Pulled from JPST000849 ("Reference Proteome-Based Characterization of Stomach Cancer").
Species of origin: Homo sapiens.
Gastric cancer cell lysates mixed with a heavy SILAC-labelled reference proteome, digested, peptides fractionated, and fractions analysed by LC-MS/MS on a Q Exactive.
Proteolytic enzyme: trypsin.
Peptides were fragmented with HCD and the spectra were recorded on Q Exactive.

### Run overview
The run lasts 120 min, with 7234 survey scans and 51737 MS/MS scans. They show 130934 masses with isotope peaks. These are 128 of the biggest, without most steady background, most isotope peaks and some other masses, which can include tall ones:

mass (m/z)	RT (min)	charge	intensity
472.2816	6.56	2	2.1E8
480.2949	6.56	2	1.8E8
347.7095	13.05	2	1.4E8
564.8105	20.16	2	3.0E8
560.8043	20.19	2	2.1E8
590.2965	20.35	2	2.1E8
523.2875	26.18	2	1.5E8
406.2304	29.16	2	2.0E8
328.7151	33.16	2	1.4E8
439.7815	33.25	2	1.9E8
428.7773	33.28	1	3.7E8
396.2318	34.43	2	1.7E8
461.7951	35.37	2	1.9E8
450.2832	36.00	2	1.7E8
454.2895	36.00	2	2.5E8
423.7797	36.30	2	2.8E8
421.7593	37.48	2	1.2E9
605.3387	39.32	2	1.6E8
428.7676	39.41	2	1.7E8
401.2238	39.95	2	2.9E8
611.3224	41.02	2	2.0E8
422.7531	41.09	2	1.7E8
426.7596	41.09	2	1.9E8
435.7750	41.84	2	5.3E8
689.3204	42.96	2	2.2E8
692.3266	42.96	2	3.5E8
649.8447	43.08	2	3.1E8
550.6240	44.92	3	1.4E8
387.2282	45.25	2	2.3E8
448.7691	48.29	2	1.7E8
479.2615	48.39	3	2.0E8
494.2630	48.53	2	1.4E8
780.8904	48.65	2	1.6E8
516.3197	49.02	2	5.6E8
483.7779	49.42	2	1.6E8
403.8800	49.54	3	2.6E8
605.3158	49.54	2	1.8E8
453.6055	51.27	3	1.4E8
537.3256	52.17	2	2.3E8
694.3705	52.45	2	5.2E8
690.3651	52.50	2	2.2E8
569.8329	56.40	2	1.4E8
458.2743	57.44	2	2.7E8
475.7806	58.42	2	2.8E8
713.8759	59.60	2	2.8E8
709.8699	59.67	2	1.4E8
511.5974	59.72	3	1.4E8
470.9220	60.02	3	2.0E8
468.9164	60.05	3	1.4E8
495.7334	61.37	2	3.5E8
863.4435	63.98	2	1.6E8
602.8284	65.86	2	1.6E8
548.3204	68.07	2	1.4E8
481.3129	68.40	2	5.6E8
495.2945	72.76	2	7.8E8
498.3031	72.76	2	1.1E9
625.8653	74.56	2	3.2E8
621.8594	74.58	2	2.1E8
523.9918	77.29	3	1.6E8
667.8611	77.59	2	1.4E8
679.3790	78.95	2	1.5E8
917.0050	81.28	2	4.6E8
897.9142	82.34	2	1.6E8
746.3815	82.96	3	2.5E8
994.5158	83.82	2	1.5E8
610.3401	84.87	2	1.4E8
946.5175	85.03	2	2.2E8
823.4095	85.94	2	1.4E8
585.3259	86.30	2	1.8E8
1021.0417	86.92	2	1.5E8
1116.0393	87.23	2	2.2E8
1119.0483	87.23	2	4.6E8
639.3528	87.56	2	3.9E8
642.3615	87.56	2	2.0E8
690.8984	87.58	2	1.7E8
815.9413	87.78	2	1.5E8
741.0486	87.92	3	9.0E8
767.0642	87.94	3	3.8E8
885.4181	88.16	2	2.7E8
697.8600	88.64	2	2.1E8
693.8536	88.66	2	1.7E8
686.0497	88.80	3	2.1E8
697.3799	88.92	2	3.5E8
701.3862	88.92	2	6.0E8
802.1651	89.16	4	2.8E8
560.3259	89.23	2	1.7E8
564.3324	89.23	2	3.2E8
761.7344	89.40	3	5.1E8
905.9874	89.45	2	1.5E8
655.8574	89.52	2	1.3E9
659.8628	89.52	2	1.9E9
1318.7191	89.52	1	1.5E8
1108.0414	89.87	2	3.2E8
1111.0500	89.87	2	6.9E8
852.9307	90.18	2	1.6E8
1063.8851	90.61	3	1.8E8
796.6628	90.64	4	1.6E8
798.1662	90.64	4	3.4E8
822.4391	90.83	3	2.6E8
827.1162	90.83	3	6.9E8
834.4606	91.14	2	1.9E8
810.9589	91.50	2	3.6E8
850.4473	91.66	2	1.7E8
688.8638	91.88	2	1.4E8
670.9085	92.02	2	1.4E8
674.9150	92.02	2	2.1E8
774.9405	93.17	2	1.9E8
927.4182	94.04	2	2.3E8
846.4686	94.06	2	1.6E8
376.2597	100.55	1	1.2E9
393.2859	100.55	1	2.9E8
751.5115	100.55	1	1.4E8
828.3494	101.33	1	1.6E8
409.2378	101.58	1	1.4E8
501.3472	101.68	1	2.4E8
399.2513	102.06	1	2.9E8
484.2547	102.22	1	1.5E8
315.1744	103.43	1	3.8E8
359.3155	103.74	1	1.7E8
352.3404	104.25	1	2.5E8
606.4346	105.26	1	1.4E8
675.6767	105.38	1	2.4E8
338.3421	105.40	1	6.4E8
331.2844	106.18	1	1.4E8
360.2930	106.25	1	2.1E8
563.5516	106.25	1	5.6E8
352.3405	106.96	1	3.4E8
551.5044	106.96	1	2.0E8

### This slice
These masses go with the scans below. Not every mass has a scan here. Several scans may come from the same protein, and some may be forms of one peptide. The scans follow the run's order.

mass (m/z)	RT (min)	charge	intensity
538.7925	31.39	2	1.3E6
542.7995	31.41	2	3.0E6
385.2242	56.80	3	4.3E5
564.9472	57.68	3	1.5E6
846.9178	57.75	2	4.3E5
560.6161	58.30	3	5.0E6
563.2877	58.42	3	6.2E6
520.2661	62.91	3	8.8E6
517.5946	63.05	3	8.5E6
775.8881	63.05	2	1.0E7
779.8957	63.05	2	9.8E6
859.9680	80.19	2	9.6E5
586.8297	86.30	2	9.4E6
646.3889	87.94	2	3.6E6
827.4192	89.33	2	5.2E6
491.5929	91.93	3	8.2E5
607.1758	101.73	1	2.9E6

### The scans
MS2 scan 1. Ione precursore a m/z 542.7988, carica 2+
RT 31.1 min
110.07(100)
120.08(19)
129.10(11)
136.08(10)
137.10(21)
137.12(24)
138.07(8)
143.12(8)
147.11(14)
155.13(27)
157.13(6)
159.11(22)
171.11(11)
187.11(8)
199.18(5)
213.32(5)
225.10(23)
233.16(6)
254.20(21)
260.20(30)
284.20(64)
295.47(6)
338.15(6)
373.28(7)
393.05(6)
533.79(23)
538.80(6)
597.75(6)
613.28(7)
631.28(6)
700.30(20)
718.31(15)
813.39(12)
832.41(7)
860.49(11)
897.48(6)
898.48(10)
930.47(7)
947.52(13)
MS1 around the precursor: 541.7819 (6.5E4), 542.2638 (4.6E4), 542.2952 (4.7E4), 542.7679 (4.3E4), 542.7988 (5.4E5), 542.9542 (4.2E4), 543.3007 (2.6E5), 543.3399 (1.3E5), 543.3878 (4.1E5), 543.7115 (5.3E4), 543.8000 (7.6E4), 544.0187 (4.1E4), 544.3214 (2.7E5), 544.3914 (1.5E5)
What each peak is: [(155.13, "y(1) +K[+8.0142]"), (254.20, "y(2) +V"), (860.49, "y(8)"), (947.52, "y(9) +S"), (225.10, "b(2) +HS"), (631.28, "b(6)"), (718.31, "b(7) +S"), (930.47, "b(9) +IV"), (137.12, "y(1)-H2O"), (613.28, "b(6)-H2O"), (700.30, "b(7)-H2O"), (813.39, "b(8)-H2O"), (533.79, "p-H2O++"), (110.07, "immonium H"), (120.08, "immonium F")]
Candidate: HSATFSSIVK[+8.0142]
Confidence: 99%
Source protein: Microtubule-associated protein 1S (MAP1S, Q66K74)

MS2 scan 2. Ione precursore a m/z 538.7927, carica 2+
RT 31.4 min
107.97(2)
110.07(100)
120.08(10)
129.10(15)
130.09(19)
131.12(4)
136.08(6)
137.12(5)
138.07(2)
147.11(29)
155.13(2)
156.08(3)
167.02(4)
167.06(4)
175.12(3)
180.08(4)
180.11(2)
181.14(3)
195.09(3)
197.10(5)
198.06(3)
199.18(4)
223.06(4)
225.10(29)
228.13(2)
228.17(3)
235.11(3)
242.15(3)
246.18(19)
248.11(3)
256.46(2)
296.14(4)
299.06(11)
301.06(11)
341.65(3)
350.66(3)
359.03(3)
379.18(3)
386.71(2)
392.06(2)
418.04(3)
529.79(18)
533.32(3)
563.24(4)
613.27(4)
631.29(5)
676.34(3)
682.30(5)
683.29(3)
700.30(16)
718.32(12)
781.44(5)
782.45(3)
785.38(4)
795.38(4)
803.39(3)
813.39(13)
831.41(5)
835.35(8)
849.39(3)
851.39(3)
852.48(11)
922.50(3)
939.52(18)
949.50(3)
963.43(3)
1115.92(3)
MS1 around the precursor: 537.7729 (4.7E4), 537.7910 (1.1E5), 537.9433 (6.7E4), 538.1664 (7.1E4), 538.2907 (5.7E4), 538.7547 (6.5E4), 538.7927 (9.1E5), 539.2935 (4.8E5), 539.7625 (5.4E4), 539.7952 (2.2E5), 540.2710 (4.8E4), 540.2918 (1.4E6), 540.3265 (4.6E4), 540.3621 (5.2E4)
Compared with scan 1, this peptide measures about 8.01 Da lighter. Shared peaks include that scan's b(2), b(6) and b(7). Moved by the same mass: scan 1's y(1) to 147.11, y(2) to 246.18, y(8) to 852.48, y(9) to 939.52.
What each peak is: [(147.11, "y(1) +K"), (246.18, "y(2) +V"), (781.44, "y(7)"), (852.48, "y(8) +A"), (939.52, "y(9) +S"), (225.10, "b(2) +HS"), (296.14, "b(3) +A"), (631.29, "b(6) +TFS"), (718.32, "b(7) +S"), (831.41, "b(8) +I"), (129.10, "y(1)-H2O"), (130.09, "y(1)-NH3"), (922.50, "y(9)-NH3"), (379.18, "b(4)-H2O"), (613.27, "b(6)-H2O"), (700.30, "b(7)-H2O"), (350.66, "b(7)-H2O++"), (813.39, "b(8)-H2O"), (197.10, "a(2)"), (529.79, "p-H2O++"), (235.11, "internal-FS"), (110.07, "immonium H"), (120.08, "immonium F")]
Candidate: HSATFSSIVK
Confidence: 99%
Source protein: Microtubule-associated protein 1S (MAP1S, Q66K74)

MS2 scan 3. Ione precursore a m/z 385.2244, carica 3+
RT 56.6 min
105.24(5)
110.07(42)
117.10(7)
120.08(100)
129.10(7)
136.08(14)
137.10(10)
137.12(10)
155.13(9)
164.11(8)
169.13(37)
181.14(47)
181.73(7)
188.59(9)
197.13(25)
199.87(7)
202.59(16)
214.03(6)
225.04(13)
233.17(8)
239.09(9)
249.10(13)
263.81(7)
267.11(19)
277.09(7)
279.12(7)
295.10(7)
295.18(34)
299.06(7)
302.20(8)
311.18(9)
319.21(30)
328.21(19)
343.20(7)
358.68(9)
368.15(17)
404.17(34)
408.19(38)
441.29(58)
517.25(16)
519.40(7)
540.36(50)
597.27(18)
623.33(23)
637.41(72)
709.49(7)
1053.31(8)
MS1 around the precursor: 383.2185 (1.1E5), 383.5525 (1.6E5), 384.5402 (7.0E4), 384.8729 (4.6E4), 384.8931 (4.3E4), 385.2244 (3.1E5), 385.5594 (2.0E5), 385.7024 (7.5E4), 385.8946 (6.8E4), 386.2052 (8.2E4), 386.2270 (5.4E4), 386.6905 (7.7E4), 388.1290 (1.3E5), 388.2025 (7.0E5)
What each peak is: [(181.14, "y(1) +R[+6.0201]"), (328.21, "y(2) +F"), (441.29, "y(3) +L"), (540.36, "y(4) +V"), (637.41, "y(5) +P"), (319.21, "y(5)++"), (267.11, "b(2) +HE"), (404.17, "b(3) +H"), (202.59, "b(3)++"), (517.25, "b(4) +L"), (164.11, "y(1)-NH3"), (311.18, "y(2)-NH3"), (249.10, "b(2)-H2O"), (169.13, "internal-PV-CO"), (197.13, "internal-PV"), (110.07, "immonium H"), (120.08, "immonium F")]
Candidate: HEHLPVLFR[+6.0201]
Confidence: 99%
Source protein: Beta-1,4-galactosyltransferase 5 (B4GALT5, O43286)

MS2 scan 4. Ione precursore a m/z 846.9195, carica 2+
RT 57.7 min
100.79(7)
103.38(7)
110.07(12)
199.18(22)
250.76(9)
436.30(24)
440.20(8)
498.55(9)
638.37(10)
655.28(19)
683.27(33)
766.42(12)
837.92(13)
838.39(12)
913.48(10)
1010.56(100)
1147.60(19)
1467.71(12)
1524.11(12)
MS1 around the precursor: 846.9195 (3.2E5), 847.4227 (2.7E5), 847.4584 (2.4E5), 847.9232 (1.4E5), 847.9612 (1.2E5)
What each peak is: [(638.37, "y(5)"), (766.42, "y(7) +GA"), (1010.56, "y(9) +PF"), (1147.60, "y(10) +H"), (683.27, "b(7)"), (655.28, "a(7)"), (837.92, "p-H2O++"), (838.39, "p-NH3++"), (110.07, "immonium H")]
Candidate: SGEGSQHPFGAMNIVR[+6.0201]
Confidence: 90%
Source protein: Protein Hikeshi (HIKESHI, Q53FT3)

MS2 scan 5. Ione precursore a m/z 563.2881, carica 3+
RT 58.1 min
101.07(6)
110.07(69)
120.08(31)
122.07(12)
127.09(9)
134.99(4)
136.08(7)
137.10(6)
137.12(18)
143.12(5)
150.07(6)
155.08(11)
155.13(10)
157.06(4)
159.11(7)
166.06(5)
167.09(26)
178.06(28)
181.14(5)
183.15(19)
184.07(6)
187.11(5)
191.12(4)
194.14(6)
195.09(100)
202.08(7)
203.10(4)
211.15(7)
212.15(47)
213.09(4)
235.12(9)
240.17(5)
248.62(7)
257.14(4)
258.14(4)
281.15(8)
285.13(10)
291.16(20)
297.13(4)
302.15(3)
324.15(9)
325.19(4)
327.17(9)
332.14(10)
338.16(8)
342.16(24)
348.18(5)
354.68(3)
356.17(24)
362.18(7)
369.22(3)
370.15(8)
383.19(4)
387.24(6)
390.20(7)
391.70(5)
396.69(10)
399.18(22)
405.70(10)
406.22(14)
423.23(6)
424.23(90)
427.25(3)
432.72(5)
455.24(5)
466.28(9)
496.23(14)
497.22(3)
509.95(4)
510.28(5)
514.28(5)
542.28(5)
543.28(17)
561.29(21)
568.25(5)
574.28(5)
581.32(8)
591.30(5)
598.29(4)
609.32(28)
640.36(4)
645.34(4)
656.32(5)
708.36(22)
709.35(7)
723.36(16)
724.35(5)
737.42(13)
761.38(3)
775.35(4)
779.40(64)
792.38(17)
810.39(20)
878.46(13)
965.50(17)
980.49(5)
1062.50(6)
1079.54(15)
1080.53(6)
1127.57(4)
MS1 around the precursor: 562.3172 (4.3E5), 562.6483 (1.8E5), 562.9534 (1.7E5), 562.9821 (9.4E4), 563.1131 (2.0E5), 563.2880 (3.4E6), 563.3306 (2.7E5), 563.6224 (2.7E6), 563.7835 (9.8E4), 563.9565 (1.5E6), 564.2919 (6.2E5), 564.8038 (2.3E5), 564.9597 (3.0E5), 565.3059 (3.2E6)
What each peak is: [(155.13, "y(1) +K[+8.0142]"), (212.15, "y(2) +G"), (327.17, "y(3) +D"), (424.23, "y(4) +P"), (561.29, "y(5) +H"), (281.15, "y(5)++"), (708.36, "y(6) +F"), (354.68, "y(6)++"), (779.40, "y(7) +A"), (390.20, "y(7)++"), (878.46, "y(8) +V"), (965.50, "y(9) +S"), (1079.54, "y(10) +N"), (645.34, "y(12)++ +PI"), (195.09, "b(2) +GH"), (342.16, "b(3) +F"), (399.18, "b(4) +G"), (496.23, "b(5) +P"), (248.62, "b(5)++"), (609.32, "b(6) +I"), (723.36, "b(7) +N"), (362.18, "b(7)++"), (810.39, "b(8) +S"), (405.70, "b(8)++"), (980.49, "b(10) +VA"), (1127.57, "b(11) +F"), (137.12, "y(1)-H2O"), (194.14, "y(2)-H2O"), (406.22, "y(4)-H2O"), (543.28, "y(5)-H2O"), (761.38, "y(7)-H2O"), (1062.50, "y(10)-NH3"), (324.15, "b(3)-H2O"), (591.30, "b(6)-H2O"), (792.38, "b(8)-H2O"), (396.69, "b(8)-H2O++"), (167.09, "a(2)"), (581.32, "a(6)"), (127.09, "internal-GP-CO"), (155.08, "internal-GP"), (159.11, "internal-SV-CO"), (183.15, "internal-PI-CO"), (184.07, "internal-NS-H2O"), (187.11, "internal-SV"), (202.08, "internal-NS"), (211.15, "internal-PI"), (213.09, "internal-PD"), (235.12, "internal-HP"), (257.14, "internal-HF-CO"), (258.14, "internal-SVA"), (285.13, "internal-HF"), (302.15, "internal-FGP"), (325.19, "internal-PIN"), (356.17, "internal-AFH"), (455.24, "internal-VAFH"), (110.07, "immonium H"), (120.08, "immonium F")]
Candidate: GHFGPINSVAFHPDGK[+8.0142]
Confidence: 99%
Source protein: Eukaryotic translation initiation factor 3 subunit I (EIF3I, Q13347)

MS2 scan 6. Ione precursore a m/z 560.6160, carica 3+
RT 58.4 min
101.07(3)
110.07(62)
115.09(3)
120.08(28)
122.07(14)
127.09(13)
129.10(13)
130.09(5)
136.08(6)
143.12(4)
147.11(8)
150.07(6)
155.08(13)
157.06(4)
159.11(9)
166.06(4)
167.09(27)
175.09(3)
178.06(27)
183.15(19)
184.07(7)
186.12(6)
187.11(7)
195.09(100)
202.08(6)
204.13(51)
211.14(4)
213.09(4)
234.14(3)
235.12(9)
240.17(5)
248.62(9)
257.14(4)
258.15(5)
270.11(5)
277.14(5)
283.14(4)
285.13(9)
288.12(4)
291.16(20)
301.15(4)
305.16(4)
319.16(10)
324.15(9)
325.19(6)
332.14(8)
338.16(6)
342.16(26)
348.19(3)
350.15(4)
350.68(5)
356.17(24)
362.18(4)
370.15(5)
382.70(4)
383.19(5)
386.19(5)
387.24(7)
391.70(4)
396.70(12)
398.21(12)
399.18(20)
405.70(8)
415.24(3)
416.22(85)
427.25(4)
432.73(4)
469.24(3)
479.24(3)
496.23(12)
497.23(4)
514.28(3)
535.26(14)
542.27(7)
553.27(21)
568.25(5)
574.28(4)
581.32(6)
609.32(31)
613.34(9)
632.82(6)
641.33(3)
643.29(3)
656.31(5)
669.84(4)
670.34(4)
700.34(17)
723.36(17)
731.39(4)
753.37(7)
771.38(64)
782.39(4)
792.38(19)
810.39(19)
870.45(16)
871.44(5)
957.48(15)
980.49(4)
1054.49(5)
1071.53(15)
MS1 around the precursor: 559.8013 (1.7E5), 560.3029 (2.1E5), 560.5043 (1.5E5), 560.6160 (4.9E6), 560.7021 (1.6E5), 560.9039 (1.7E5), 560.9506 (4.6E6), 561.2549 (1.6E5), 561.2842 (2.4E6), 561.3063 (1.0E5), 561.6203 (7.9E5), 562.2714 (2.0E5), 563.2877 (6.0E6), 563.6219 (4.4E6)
Compared with scan 5, the neutral mass is about 8.02 Da lighter. The peaks in common include that scan's b(5), b(5)++, b(6), b(7), b(7)++, b(8), b(8)++ and b(10). Moved by the same mass: that scan's y(1) to 147.11, y(2) to 204.13, y(3) to 319.16, y(4) to 416.22, y(5) to 553.27.
What each peak is: [(147.11, "y(1) +K"), (204.13, "y(2) +G"), (319.16, "y(3) +D"), (416.22, "y(4) +P"), (553.27, "y(5) +H"), (277.14, "y(5)++"), (700.34, "y(6) +F"), (350.68, "y(6)++"), (771.38, "y(7) +A"), (386.19, "y(7)++"), (870.45, "y(8) +V"), (957.48, "y(9) +S"), (479.24, "y(9)++"), (1071.53, "y(10) +N"), (641.33, "y(12)++ +PI"), (669.84, "y(13)++ +G"), (195.09, "b(2) +GH"), (342.16, "b(3) +F"), (399.18, "b(4) +G"), (496.23, "b(5) +P"), (248.62, "b(5)++"), (609.32, "b(6) +I"), (305.16, "b(6)++"), (723.36, "b(7) +N"), (362.18, "b(7)++"), (810.39, "b(8) +S"), (405.70, "b(8)++"), (980.49, "b(10) +VA"), (632.82, "b(12)++ +FH"), (129.10, "y(1)-H2O"), (130.09, "y(1)-NH3"), (186.12, "y(2)-H2O"), (187.11, "y(2)-NH3"), (301.15, "y(3)-H2O"), (398.21, "y(4)-H2O"), (535.26, "y(5)-H2O"), (753.37, "y(7)-H2O"), (1054.49, "y(10)-NH3"), (324.15, "b(3)-H2O"), (792.38, "b(8)-H2O"), (396.70, "b(8)-H2O++"), (167.09, "a(2)"), (581.32, "a(6)"), (782.39, "a(8)"), (127.09, "internal-GP-CO"), (155.08, "internal-GP"), (183.15, "internal-PI-CO"), (184.07, "internal-NS-H2O"), (202.08, "internal-NS"), (211.14, "internal-PI"), (213.09, "internal-PD"), (235.12, "internal-HP"), (257.14, "internal-HF-CO"), (258.15, "internal-SVA"), (270.11, "internal-PDG"), (285.13, "internal-HF"), (325.19, "internal-PIN"), (350.15, "internal-HPD"), (356.17, "internal-AFH"), (415.24, "internal-FGPI"), (110.07, "immonium H"), (120.08, "immonium F"), (670.34, "y(13)++ M+1")]
Candidate: GHFGPINSVAFHPDGK
Confidence: 99%
Source protein: Eukaryotic translation initiation factor 3 subunit I (EIF3I, Q13347)

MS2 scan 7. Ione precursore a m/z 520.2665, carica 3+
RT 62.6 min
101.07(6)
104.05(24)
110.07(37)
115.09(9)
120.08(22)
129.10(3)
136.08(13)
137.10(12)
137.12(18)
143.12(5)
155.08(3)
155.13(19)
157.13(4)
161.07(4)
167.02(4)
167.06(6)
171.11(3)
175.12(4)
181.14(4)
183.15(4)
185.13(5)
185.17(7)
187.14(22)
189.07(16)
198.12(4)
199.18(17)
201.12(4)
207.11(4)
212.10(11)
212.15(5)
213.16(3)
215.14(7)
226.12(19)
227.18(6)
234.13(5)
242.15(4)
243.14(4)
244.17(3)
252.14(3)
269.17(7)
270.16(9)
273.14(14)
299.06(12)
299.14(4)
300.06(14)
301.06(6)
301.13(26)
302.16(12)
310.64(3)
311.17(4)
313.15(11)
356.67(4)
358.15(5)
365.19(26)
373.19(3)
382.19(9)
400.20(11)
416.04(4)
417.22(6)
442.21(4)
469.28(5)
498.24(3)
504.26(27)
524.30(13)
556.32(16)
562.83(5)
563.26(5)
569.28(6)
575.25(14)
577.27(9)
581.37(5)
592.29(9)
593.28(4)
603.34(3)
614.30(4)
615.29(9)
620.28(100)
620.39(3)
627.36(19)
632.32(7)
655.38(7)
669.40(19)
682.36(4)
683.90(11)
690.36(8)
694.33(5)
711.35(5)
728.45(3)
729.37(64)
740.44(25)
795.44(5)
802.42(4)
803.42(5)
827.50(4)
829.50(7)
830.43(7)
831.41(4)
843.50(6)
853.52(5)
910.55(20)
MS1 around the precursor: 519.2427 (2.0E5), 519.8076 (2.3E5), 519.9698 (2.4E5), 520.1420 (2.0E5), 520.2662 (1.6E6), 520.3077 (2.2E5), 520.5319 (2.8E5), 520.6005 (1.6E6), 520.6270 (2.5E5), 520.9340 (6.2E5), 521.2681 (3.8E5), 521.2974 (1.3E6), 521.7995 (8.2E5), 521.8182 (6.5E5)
What each peak is: [(155.13, "y(1) +K[+8.0142]"), (270.16, "y(2) +D"), (417.22, "y(3) +F"), (504.26, "y(4) +S"), (632.32, "y(5) +Q"), (729.37, "y(6) +P"), (365.19, "y(6)++"), (711.35, "y(12)++"), (301.13, "b(2) +HY"), (400.20, "b(3) +V"), (563.26, "b(4) +Y"), (620.28, "b(5) +G"), (310.64, "b(5)++"), (830.43, "b(7) +PL"), (137.12, "y(1)-H2O"), (252.14, "y(2)-H2O"), (614.30, "y(5)-H2O"), (615.29, "y(5)-NH3"), (356.67, "y(6)-NH3++"), (382.19, "b(3)-H2O"), (694.33, "b(12)-NH3++"), (273.14, "a(2)"), (592.29, "a(5)"), (155.08, "internal-GP"), (198.12, "internal-PQ-CO"), (226.12, "internal-PQ"), (313.15, "internal-PQS"), (575.25, "internal-PQSFD"), (101.07, "immonium Q"), (110.07, "immonium H"), (120.08, "immonium F"), (136.08, "immonium Y")]
Candidate: HYVYGPLPQSFDK[+8.0142]
Confidence: 99%
Source protein: Cytochrome c oxidase subunit 4 isoform 1, mitochondrial (COX4I1, P13073)

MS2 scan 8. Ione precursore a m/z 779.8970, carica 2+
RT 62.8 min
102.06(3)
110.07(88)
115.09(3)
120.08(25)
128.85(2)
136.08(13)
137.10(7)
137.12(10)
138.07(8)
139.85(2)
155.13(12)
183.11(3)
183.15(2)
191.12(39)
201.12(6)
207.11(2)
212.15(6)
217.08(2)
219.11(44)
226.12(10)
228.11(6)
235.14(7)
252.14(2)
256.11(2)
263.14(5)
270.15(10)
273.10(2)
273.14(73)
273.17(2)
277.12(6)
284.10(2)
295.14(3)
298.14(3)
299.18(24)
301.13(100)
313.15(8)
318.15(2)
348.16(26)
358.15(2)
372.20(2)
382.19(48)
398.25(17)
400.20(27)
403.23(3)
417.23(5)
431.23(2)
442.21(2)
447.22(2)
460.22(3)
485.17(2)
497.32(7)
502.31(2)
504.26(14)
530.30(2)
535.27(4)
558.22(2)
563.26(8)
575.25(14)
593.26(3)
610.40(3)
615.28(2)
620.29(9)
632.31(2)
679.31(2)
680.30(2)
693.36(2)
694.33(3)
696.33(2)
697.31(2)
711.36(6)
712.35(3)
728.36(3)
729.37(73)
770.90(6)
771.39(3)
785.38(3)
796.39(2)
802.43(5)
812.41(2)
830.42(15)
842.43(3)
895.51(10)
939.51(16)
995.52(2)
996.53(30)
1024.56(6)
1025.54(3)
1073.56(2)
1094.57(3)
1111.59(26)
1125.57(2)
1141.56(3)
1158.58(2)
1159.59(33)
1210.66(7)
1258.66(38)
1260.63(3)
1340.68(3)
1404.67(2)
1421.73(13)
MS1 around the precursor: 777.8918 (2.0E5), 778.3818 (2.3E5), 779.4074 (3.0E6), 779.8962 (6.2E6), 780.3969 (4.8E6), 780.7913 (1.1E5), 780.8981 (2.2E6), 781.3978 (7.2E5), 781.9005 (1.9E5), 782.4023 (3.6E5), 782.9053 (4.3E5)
The same neutral mass as scan 7, at another charge and at about the same time. Recurring here: that scan's b(5), b(7), y(1), y(2), y(3), y(4), y(5) and y(6).
What each peak is: [(155.13, "y(1) +K[+8.0142]"), (270.15, "y(2) +D"), (417.23, "y(3) +F"), (504.26, "y(4) +S"), (632.31, "y(5) +Q"), (729.37, "y(6) +P"), (939.51, "y(8) +PL"), (996.53, "y(9) +G"), (1159.59, "y(10) +Y"), (1258.66, "y(11) +V"), (1421.73, "y(12) +Y"), (301.13, "b(2) +HY"), (400.20, "b(3) +V"), (563.26, "b(4) +Y"), (620.29, "b(5) +G"), (830.42, "b(7) +PL"), (1404.67, "b(12)"), (137.12, "y(1)-H2O"), (252.14, "y(2)-H2O"), (712.35, "y(6)-NH3"), (382.19, "b(3)-H2O"), (812.41, "b(7)-H2O"), (694.33, "b(12)-NH3++"), (273.14, "a(2)"), (372.20, "a(3)"), (535.27, "a(4)"), (802.43, "a(7)"), (770.90, "p-H2O++"), (771.39, "p-NH3++"), (226.12, "internal-PQ"), (235.14, "internal-YV-CO"), (263.14, "internal-YV"), (295.14, "internal-PQS-H2O"), (313.15, "internal-PQS"), (318.15, "internal-YGP"), (431.23, "internal-YGPL"), (460.22, "internal-PQSF"), (575.25, "internal-PQSFD"), (110.07, "immonium H"), (120.08, "immonium F"), (136.08, "immonium Y")]
Candidate: HYVYGPLPQSFDK[+8.0142]
Confidence: 99%
Source protein: Cytochrome c oxidase subunit 4 isoform 1, mitochondrial (COX4I1, P13073)

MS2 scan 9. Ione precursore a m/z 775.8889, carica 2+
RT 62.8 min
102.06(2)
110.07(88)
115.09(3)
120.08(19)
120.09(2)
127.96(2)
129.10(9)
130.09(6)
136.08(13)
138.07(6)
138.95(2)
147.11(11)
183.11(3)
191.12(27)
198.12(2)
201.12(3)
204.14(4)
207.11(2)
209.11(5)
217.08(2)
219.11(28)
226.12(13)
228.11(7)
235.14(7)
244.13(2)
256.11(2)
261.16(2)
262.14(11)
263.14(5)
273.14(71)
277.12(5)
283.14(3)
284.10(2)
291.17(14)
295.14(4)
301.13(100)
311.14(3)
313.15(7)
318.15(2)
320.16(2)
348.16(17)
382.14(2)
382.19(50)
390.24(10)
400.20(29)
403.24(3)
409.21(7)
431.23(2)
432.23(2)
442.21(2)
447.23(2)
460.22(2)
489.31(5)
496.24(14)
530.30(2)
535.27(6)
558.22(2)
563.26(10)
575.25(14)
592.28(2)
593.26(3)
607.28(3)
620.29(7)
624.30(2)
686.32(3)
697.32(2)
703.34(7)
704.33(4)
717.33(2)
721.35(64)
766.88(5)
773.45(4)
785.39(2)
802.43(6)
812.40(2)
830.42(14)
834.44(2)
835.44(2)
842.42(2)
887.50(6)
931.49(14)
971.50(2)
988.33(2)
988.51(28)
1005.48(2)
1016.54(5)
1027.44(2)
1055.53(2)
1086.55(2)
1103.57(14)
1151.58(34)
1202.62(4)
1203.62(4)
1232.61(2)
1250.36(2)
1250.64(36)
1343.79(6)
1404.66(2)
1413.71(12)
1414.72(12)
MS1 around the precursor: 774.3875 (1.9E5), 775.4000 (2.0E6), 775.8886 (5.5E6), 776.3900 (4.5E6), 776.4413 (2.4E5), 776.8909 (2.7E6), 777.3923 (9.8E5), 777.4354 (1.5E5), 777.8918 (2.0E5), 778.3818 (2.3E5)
Against scan 7, this peptide measures about 8.01 Da lighter. The peaks in common include scan 7's b(2), b(3), b(4), b(5) and b(7). Moved by the same mass: that scan's y(1) to 147.11, y(2) to 262.14, y(3) to 409.21, y(4) to 496.24, y(5) to 624.30.
What each peak is: [(147.11, "y(1) +K"), (262.14, "y(2) +D"), (409.21, "y(3) +F"), (496.24, "y(4) +S"), (624.30, "y(5) +Q"), (721.35, "y(6) +P"), (834.44, "y(7) +L"), (931.49, "y(8) +P"), (988.51, "y(9) +G"), (1151.58, "y(10) +Y"), (1250.64, "y(11) +V"), (1413.71, "y(12) +Y"), (301.13, "b(2) +HY"), (400.20, "b(3) +V"), (563.26, "b(4) +Y"), (620.29, "b(5) +G"), (717.33, "b(6) +P"), (830.42, "b(7) +L"), (1055.53, "b(9) +PQ"), (1404.66, "b(12) +SFD"), (129.10, "y(1)-H2O"), (130.09, "y(1)-NH3"), (244.13, "y(2)-H2O"), (607.28, "y(5)-NH3"), (703.34, "y(6)-H2O"), (704.33, "y(6)-NH3"), (382.19, "b(3)-H2O"), (273.14, "a(2)"), (535.27, "a(4)"), (802.43, "a(7)"), (766.88, "p-H2O++"), (198.12, "internal-PQ-CO"), (226.12, "internal-PQ"), (235.14, "internal-YV-CO"), (263.14, "internal-YV"), (295.14, "internal-PQS-H2O"), (313.15, "internal-PQS"), (318.15, "internal-YGP"), (320.16, "internal-VYG"), (431.23, "internal-YGPL"), (460.22, "internal-PQSF"), (575.25, "internal-PQSFD"), (110.07, "immonium H"), (120.08, "immonium F"), (136.08, "immonium Y"), (835.44, "y(7) M+1"), (1414.72, "y(12) M+1")]
Candidate: HYVYGPLPQSFDK
Confidence: 99%
Source protein: Cytochrome c oxidase subunit 4 isoform 1, mitochondrial (COX4I1, P13073)

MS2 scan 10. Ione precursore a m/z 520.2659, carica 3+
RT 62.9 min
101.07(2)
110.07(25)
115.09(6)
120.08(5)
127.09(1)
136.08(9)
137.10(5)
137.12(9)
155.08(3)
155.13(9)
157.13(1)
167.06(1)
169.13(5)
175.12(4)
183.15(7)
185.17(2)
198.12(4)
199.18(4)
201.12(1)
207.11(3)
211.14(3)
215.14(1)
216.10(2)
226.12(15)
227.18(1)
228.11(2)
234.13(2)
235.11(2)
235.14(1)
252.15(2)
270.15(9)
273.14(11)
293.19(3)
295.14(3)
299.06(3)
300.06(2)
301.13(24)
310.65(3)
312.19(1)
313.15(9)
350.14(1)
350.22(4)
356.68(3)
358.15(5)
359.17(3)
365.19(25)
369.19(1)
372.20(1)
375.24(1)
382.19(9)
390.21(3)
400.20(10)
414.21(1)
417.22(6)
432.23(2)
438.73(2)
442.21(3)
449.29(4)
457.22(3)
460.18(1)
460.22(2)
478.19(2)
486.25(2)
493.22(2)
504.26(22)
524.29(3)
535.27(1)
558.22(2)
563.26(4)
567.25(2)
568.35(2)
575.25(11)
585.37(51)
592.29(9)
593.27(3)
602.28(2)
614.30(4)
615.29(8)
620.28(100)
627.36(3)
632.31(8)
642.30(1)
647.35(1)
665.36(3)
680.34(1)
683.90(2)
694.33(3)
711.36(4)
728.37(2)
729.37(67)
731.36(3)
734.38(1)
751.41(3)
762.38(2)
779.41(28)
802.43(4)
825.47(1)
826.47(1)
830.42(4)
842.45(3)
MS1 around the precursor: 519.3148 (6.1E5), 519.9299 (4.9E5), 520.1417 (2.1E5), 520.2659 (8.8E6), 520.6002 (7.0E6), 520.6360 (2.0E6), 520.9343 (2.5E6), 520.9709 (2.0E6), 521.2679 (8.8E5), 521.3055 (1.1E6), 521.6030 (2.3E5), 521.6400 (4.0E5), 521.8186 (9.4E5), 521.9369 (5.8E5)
The same precursor as scan 7 and at about the same time. The peaks in common include scan 7's b(7), y(1), y(2), y(3), y(4), y(5), y(6) and y(6)++.
What each peak is: [(155.13, "y(1) +K[+8.0142]"), (270.15, "y(2) +D"), (417.22, "y(3) +F"), (504.26, "y(4) +S"), (632.31, "y(5) +Q"), (729.37, "y(6) +P"), (365.19, "y(6)++"), (842.45, "y(7) +L"), (301.13, "b(2) +HY"), (400.20, "b(3) +V"), (563.26, "b(4) +Y"), (620.28, "b(5) +G"), (310.65, "b(5)++"), (359.17, "b(6)++ +P"), (830.42, "b(7) +L"), (137.12, "y(1)-H2O"), (252.15, "y(2)-H2O"), (486.25, "y(4)-H2O"), (614.30, "y(5)-H2O"), (615.29, "y(5)-NH3"), (356.68, "y(6)-NH3++"), (382.19, "b(3)-H2O"), (602.28, "b(5)-H2O"), (273.14, "a(2)"), (372.20, "a(3)"), (535.27, "a(4)"), (592.29, "a(5)"), (802.43, "a(7)"), (127.09, "internal-GP-CO"), (155.08, "internal-GP"), (183.15, "internal-PL-CO"), (198.12, "internal-PQ-CO"), (207.11, "internal-SF-CO"), (211.14, "internal-PL"), (216.10, "internal-QS"), (226.12, "internal-PQ"), (235.11, "internal-SF"), (295.14, "internal-PQS-H2O"), (313.15, "internal-PQS"), (350.14, "internal-SFD"), (460.22, "internal-PQSF"), (478.19, "internal-QSFD"), (575.25, "internal-PQSFD"), (101.07, "immonium Q"), (110.07, "immonium H"), (120.08, "immonium F"), (136.08, "immonium Y")]
Candidate: HYVYGPLPQSFDK[+8.0142]
Confidence: 99%
Source protein: Cytochrome c oxidase subunit 4 isoform 1, mitochondrial (COX4I1, P13073)

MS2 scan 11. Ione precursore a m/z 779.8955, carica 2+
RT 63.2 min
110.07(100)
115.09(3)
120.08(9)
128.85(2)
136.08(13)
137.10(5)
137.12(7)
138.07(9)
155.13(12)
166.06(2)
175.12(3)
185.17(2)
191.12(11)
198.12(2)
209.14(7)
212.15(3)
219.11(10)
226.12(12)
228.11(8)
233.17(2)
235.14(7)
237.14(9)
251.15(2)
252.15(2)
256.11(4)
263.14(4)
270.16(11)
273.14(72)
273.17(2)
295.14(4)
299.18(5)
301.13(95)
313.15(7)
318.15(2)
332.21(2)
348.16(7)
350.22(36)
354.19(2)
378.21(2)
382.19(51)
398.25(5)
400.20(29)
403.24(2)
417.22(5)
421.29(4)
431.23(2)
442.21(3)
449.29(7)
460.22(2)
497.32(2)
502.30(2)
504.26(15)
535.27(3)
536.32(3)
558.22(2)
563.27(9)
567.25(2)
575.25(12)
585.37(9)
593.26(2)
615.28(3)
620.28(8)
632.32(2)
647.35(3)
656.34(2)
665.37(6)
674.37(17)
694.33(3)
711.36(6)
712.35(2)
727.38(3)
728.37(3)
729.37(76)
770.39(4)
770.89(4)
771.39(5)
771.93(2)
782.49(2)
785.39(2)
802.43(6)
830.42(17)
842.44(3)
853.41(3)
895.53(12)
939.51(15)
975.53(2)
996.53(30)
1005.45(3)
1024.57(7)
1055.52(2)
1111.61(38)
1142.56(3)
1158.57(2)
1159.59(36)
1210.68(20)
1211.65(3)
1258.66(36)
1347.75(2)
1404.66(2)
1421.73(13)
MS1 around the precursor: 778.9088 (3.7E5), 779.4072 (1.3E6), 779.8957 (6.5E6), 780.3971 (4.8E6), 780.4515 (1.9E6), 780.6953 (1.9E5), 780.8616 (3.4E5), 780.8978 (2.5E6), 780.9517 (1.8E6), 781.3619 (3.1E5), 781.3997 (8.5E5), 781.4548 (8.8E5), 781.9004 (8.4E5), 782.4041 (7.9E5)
The same neutral mass as scan 10, in a different charge state and at about the same time. Shared peaks include that scan's b(5), b(7), y(1), y(2), y(3), y(4), y(5) and y(6).
What each peak is: [(155.13, "y(1) +K[+8.0142]"), (270.16, "y(2) +D"), (417.22, "y(3) +F"), (504.26, "y(4) +S"), (632.32, "y(5) +Q"), (729.37, "y(6) +P"), (939.51, "y(8) +PL"), (996.53, "y(9) +G"), (1159.59, "y(10) +Y"), (1258.66, "y(11) +V"), (1421.73, "y(12) +Y"), (301.13, "b(2) +HY"), (400.20, "b(3) +V"), (563.27, "b(4) +Y"), (620.28, "b(5) +G"), (830.42, "b(7) +PL"), (1142.56, "b(10) +PQS"), (1404.66, "b(12) +FD"), (137.12, "y(1)-H2O"), (252.15, "y(2)-H2O"), (382.19, "b(3)-H2O"), (694.33, "b(12)-NH3++"), (273.14, "a(2)"), (535.27, "a(4)"), (802.43, "a(7)"), (770.89, "p-H2O++"), (198.12, "internal-PQ-CO"), (226.12, "internal-PQ"), (235.14, "internal-YV-CO"), (263.14, "internal-YV"), (295.14, "internal-PQS-H2O"), (313.15, "internal-PQS"), (318.15, "internal-YGP"), (431.23, "internal-YGPL"), (460.22, "internal-PQSF"), (575.25, "internal-PQSFD"), (110.07, "immonium H"), (120.08, "immonium F"), (136.08, "immonium Y"), (771.39, "p-H2O++ M+1")]
Candidate: HYVYGPLPQSFDK[+8.0142]
Confidence: 99%
Source protein: Cytochrome c oxidase subunit 4 isoform 1, mitochondrial (COX4I1, P13073)

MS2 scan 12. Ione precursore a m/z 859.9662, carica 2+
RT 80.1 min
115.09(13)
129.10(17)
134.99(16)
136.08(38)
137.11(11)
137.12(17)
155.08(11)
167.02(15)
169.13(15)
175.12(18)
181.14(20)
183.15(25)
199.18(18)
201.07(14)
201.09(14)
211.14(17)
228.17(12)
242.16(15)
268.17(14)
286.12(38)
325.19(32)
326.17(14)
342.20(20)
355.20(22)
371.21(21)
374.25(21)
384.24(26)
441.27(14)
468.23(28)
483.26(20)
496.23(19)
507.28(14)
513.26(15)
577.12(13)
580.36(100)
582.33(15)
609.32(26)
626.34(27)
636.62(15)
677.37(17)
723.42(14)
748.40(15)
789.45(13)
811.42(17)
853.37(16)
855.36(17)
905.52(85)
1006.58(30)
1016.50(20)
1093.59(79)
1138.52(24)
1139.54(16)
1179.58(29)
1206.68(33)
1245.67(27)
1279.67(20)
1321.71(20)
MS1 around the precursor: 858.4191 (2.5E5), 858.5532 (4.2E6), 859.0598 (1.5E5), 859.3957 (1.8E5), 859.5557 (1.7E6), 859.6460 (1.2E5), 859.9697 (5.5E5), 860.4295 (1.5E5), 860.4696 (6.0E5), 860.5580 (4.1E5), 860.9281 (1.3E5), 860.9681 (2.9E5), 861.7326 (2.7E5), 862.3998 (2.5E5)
What each peak is: [(242.16, "y(2) +SK[+8.0142]"), (384.24, "y(4) +AA"), (580.36, "y(6) +PV"), (905.52, "y(9) +PVE"), (1006.58, "y(10) +T"), (1093.59, "y(11) +S"), (1206.68, "y(12) +I"), (286.12, "b(3) +MGP"), (626.34, "b(6) +LNI"), (137.12, "y(1)-H2O"), (496.23, "b(5)-NH3"), (609.32, "b(6)-NH3"), (268.17, "internal-GPL"), (325.19, "internal-PLN"), (326.17, "internal-PVE")]
Candidate: MGPLNISTPVEPVAASK[+8.0142]
Confidence: 99%
Source protein: Ubiquitin carboxyl-terminal hydrolase 8 (USP8, P40818)

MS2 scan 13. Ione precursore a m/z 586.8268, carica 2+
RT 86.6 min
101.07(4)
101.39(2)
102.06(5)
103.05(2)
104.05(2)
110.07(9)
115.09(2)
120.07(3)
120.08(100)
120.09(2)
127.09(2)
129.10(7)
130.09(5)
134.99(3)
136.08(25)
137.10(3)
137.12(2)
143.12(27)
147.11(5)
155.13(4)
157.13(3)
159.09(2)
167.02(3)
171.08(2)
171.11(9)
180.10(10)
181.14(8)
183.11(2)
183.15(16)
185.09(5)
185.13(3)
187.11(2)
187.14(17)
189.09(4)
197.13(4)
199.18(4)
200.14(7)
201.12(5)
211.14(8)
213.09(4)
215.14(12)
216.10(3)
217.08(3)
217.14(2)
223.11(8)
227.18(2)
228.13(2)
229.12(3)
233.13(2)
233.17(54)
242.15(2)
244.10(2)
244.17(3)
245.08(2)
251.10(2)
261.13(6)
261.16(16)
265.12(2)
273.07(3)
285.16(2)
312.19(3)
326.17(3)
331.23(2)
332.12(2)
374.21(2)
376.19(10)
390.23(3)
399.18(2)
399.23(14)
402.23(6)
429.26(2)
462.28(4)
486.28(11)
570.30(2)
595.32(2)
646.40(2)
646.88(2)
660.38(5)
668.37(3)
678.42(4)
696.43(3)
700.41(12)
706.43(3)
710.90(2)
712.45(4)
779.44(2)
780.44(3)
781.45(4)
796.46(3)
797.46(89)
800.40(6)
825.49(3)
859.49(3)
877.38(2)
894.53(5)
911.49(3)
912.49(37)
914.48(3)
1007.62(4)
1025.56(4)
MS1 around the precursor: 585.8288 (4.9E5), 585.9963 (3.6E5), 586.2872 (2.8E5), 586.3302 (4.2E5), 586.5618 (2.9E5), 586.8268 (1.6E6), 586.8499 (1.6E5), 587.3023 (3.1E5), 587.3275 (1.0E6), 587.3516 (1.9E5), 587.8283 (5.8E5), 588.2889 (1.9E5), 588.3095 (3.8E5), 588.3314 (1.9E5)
What each peak is: [(181.14, "y(1) +R[+6.0201]"), (429.26, "y(3) +TF"), (486.28, "y(4) +G"), (700.41, "y(6) +IT"), (797.46, "y(7) +P"), (399.23, "y(7)++"), (912.49, "y(8) +D"), (261.16, "b(2) +FL"), (376.19, "b(3) +D"), (570.30, "y(5)-NH3"), (780.44, "y(7)-NH3"), (390.23, "y(7)-H2O++"), (233.17, "a(2)"), (183.15, "internal-PI-CO"), (185.09, "internal-DP-CO"), (187.14, "internal-IT-CO"), (197.13, "internal-IT-H2O"), (201.12, "internal-LD-CO"), (211.14, "internal-PI"), (213.09, "internal-DP"), (215.14, "internal-IT"), (229.12, "internal-LD"), (312.19, "internal-PIT"), (326.17, "internal-LDP"), (120.08, "immonium F")]
Candidate: FLDPITGTFR[+6.0201]
Confidence: 99%
Source protein: Ubiquitin carboxyl-terminal hydrolase 8 (USP8, P40818)

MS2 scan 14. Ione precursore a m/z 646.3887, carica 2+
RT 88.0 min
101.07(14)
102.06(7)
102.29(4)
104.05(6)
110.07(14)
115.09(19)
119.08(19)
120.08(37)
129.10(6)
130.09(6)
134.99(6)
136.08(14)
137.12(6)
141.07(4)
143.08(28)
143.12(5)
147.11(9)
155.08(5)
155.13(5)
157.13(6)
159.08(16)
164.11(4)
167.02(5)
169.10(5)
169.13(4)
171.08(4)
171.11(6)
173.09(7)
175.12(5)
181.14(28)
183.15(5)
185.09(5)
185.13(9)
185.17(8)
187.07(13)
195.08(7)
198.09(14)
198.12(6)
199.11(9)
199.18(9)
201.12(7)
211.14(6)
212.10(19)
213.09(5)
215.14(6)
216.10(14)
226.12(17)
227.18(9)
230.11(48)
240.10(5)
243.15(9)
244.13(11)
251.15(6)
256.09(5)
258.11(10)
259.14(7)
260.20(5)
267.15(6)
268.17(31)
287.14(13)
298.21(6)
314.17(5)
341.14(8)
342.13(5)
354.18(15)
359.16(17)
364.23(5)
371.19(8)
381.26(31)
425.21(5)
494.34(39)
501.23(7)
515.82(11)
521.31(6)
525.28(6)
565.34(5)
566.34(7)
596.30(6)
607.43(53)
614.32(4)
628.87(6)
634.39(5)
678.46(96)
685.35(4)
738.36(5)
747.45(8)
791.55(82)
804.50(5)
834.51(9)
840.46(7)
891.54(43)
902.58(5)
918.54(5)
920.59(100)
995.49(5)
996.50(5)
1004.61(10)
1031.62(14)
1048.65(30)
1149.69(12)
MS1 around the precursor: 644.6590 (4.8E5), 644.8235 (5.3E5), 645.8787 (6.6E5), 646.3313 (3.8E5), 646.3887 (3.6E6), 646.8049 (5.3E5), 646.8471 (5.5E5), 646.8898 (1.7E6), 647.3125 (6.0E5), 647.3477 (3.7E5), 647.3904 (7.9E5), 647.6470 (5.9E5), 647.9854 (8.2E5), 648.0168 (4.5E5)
What each peak is: [(181.14, "y(1) +R[+6.0201]"), (268.17, "y(2) +S"), (381.26, "y(3) +I"), (494.34, "y(4) +L"), (607.43, "y(5) +L"), (678.46, "y(6) +A"), (791.55, "y(7) +L"), (920.59, "y(8) +E"), (1048.65, "y(9) +Q"), (1149.69, "y(10) +T"), (143.08, "b(2) +AA"), (244.13, "b(3) +T"), (501.23, "b(5) +QE"), (614.32, "b(6) +L"), (685.35, "b(7) +A"), (164.11, "y(1)-NH3"), (251.15, "y(2)-NH3"), (364.23, "y(3)-NH3"), (902.58, "y(8)-H2O"), (1031.62, "y(9)-NH3"), (515.82, "y(9)-H2O++"), (566.34, "y(10)-H2O++"), (226.12, "b(3)-H2O"), (354.18, "b(4)-H2O"), (596.30, "b(6)-H2O"), (115.09, "a(2)"), (155.08, "internal-AT-H2O"), (157.13, "internal-LA-CO"), (173.09, "internal-AT"), (185.13, "internal-LA"), (199.18, "internal-LL-CO"), (201.12, "internal-IS"), (212.10, "internal-TQ-H2O"), (227.18, "internal-LL"), (230.11, "internal-TQ"), (240.10, "internal-QE-H2O"), (258.11, "internal-QE"), (298.21, "internal-LAL"), (314.17, "internal-ELA"), (341.14, "internal-TQE-H2O"), (359.16, "internal-TQE"), (371.19, "internal-QEL"), (101.07, "immonium Q"), (102.06, "immonium E")]
Candidate: AATQELALLISR[+6.0201]
Confidence: 99%
Source protein: Envoplakin (EVPL, Q92817)

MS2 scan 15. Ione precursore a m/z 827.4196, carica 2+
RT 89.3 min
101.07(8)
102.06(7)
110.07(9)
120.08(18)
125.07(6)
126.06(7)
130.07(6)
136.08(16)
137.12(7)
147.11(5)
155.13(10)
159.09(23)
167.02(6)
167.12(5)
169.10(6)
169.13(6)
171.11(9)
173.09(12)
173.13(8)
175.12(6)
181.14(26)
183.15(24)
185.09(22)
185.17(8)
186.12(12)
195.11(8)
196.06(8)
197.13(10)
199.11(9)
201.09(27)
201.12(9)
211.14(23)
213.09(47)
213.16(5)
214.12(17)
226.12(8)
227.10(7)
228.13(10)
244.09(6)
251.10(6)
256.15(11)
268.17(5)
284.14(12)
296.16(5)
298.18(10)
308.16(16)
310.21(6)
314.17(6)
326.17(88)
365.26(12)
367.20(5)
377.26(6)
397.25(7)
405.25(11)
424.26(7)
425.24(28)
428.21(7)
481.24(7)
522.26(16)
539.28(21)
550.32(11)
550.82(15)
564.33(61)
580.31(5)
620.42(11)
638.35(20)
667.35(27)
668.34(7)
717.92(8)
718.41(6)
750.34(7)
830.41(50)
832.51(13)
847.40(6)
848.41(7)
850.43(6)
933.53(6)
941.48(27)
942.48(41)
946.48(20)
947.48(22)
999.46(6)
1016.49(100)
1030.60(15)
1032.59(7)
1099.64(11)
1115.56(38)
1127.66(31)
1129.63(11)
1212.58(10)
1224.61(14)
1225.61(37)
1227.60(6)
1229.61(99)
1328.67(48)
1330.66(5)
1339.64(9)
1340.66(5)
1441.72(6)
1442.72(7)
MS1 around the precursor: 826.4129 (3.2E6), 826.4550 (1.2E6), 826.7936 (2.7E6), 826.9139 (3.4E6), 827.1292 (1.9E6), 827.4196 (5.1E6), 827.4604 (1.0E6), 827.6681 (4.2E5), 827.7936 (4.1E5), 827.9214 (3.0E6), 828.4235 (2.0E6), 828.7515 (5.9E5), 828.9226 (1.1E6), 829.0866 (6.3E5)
What each peak is: [(181.14, "y(1) +R[+6.0201]"), (367.20, "y(3) +GE"), (481.24, "y(4) +N"), (580.31, "y(5) +V"), (667.35, "y(6) +S"), (830.41, "y(7) +Y"), (1016.49, "y(8) +W"), (1115.56, "y(9) +V"), (1229.61, "y(10) +N"), (1328.67, "y(11) +V"), (213.09, "b(2) +DP"), (326.17, "b(3) +I"), (425.24, "b(4) +V"), (539.28, "b(5) +N"), (638.35, "b(6) +V"), (1212.58, "y(10)-NH3"), (308.16, "b(3)-H2O"), (522.26, "b(5)-NH3"), (185.09, "a(2)"), (298.18, "a(3)"), (397.25, "a(4)"), (183.15, "internal-PI-CO"), (185.17, "internal-IV-CO"), (186.12, "internal-VN-CO"), (211.14, "internal-PI"), (213.16, "internal-IV"), (214.12, "internal-VN"), (251.10, "internal-YS"), (310.21, "internal-PIV"), (424.26, "internal-PIVN"), (102.06, "immonium E"), (136.08, "immonium Y"), (159.09, "immonium W")]
Candidate: DPIVNVWYSVNGER[+6.0201]
Confidence: 99%
Source protein: Eukaryotic translation initiation factor 3 subunit I (EIF3I, Q13347)

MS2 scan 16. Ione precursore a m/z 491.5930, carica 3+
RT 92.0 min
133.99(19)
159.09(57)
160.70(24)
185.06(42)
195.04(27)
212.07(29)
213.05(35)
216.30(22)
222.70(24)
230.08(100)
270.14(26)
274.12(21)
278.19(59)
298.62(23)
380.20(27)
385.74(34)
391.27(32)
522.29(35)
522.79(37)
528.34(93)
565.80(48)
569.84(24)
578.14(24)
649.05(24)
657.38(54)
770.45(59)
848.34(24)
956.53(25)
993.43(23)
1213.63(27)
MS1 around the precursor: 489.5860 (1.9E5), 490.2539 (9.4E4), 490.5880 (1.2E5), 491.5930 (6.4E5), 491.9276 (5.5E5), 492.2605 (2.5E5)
What each peak is: [(278.19, "y(2) +PR[+6.0201]"), (391.27, "y(3) +L"), (528.34, "y(4) +H"), (657.38, "y(5) +E"), (770.45, "y(6) +L"), (385.74, "y(6)++"), (956.53, "y(7) +W"), (522.29, "y(8)++ +S"), (565.80, "y(9)++ +S"), (230.08, "b(2) +DN"), (212.07, "b(2)-H2O"), (213.05, "b(2)-NH3"), (159.09, "immonium W"), (522.79, "y(8)++ M+1")]
Candidate: DNLSSWLEHLPR[+6.0201]
Confidence: 99%
Source protein: Envoplakin (EVPL, Q92817)

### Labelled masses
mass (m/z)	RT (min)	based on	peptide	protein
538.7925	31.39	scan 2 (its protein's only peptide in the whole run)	HSATFSSIVK	MAP1S (rests on one peptide)
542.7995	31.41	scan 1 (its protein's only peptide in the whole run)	HSATFSSIVK[+8.0142]	MAP1S (rests on one peptide)
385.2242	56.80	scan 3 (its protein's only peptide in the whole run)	HEHLPVLFR[+6.0201]	B4GALT5 (rests on one peptide)
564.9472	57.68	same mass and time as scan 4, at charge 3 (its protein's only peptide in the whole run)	SGEGSQHPFGAMNIVR[+6.0201]	HIKESHI (rests on one peptide)
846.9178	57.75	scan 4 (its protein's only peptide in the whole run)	SGEGSQHPFGAMNIVR[+6.0201]	HIKESHI (rests on one peptide)
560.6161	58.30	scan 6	GHFGPINSVAFHPDGK	EIF3I
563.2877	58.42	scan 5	GHFGPINSVAFHPDGK[+8.0142]	EIF3I
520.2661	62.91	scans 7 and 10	HYVYGPLPQSFDK[+8.0142]	COX4I1
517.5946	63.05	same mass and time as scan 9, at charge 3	HYVYGPLPQSFDK	COX4I1
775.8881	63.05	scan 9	HYVYGPLPQSFDK	COX4I1
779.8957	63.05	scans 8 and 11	HYVYGPLPQSFDK[+8.0142]	COX4I1
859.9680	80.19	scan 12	MGPLNISTPVEPVAASK[+8.0142]	USP8
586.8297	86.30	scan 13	FLDPITGTFR[+6.0201]	USP8
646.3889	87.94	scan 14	AATQELALLISR[+6.0201]	EVPL
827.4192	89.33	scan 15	DPIVNVWYSVNGER[+6.0201]	EIF3I
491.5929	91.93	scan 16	DNLSSWLEHLPR[+6.0201]	EVPL
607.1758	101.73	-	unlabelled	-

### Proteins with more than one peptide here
- Scans 5, 6 and 15: 2 peptides of Eukaryotic translation initiation factor 3 subunit I (EIF3I, Q13347). These scans cover residues 31-44 and 283-298 of its 325 residues.
- Scans 12 and 13: 2 peptides of Ubiquitin carboxyl-terminal hydrolase 8 (USP8, P40818). These scans cover residues 372-388 and 658-667 of its 1118 residues.
- Scans 14 and 16: 2 peptides of Envoplakin (EVPL, Q92817). These scans cover residues 34-45 and 760-771 of its 2033 residues.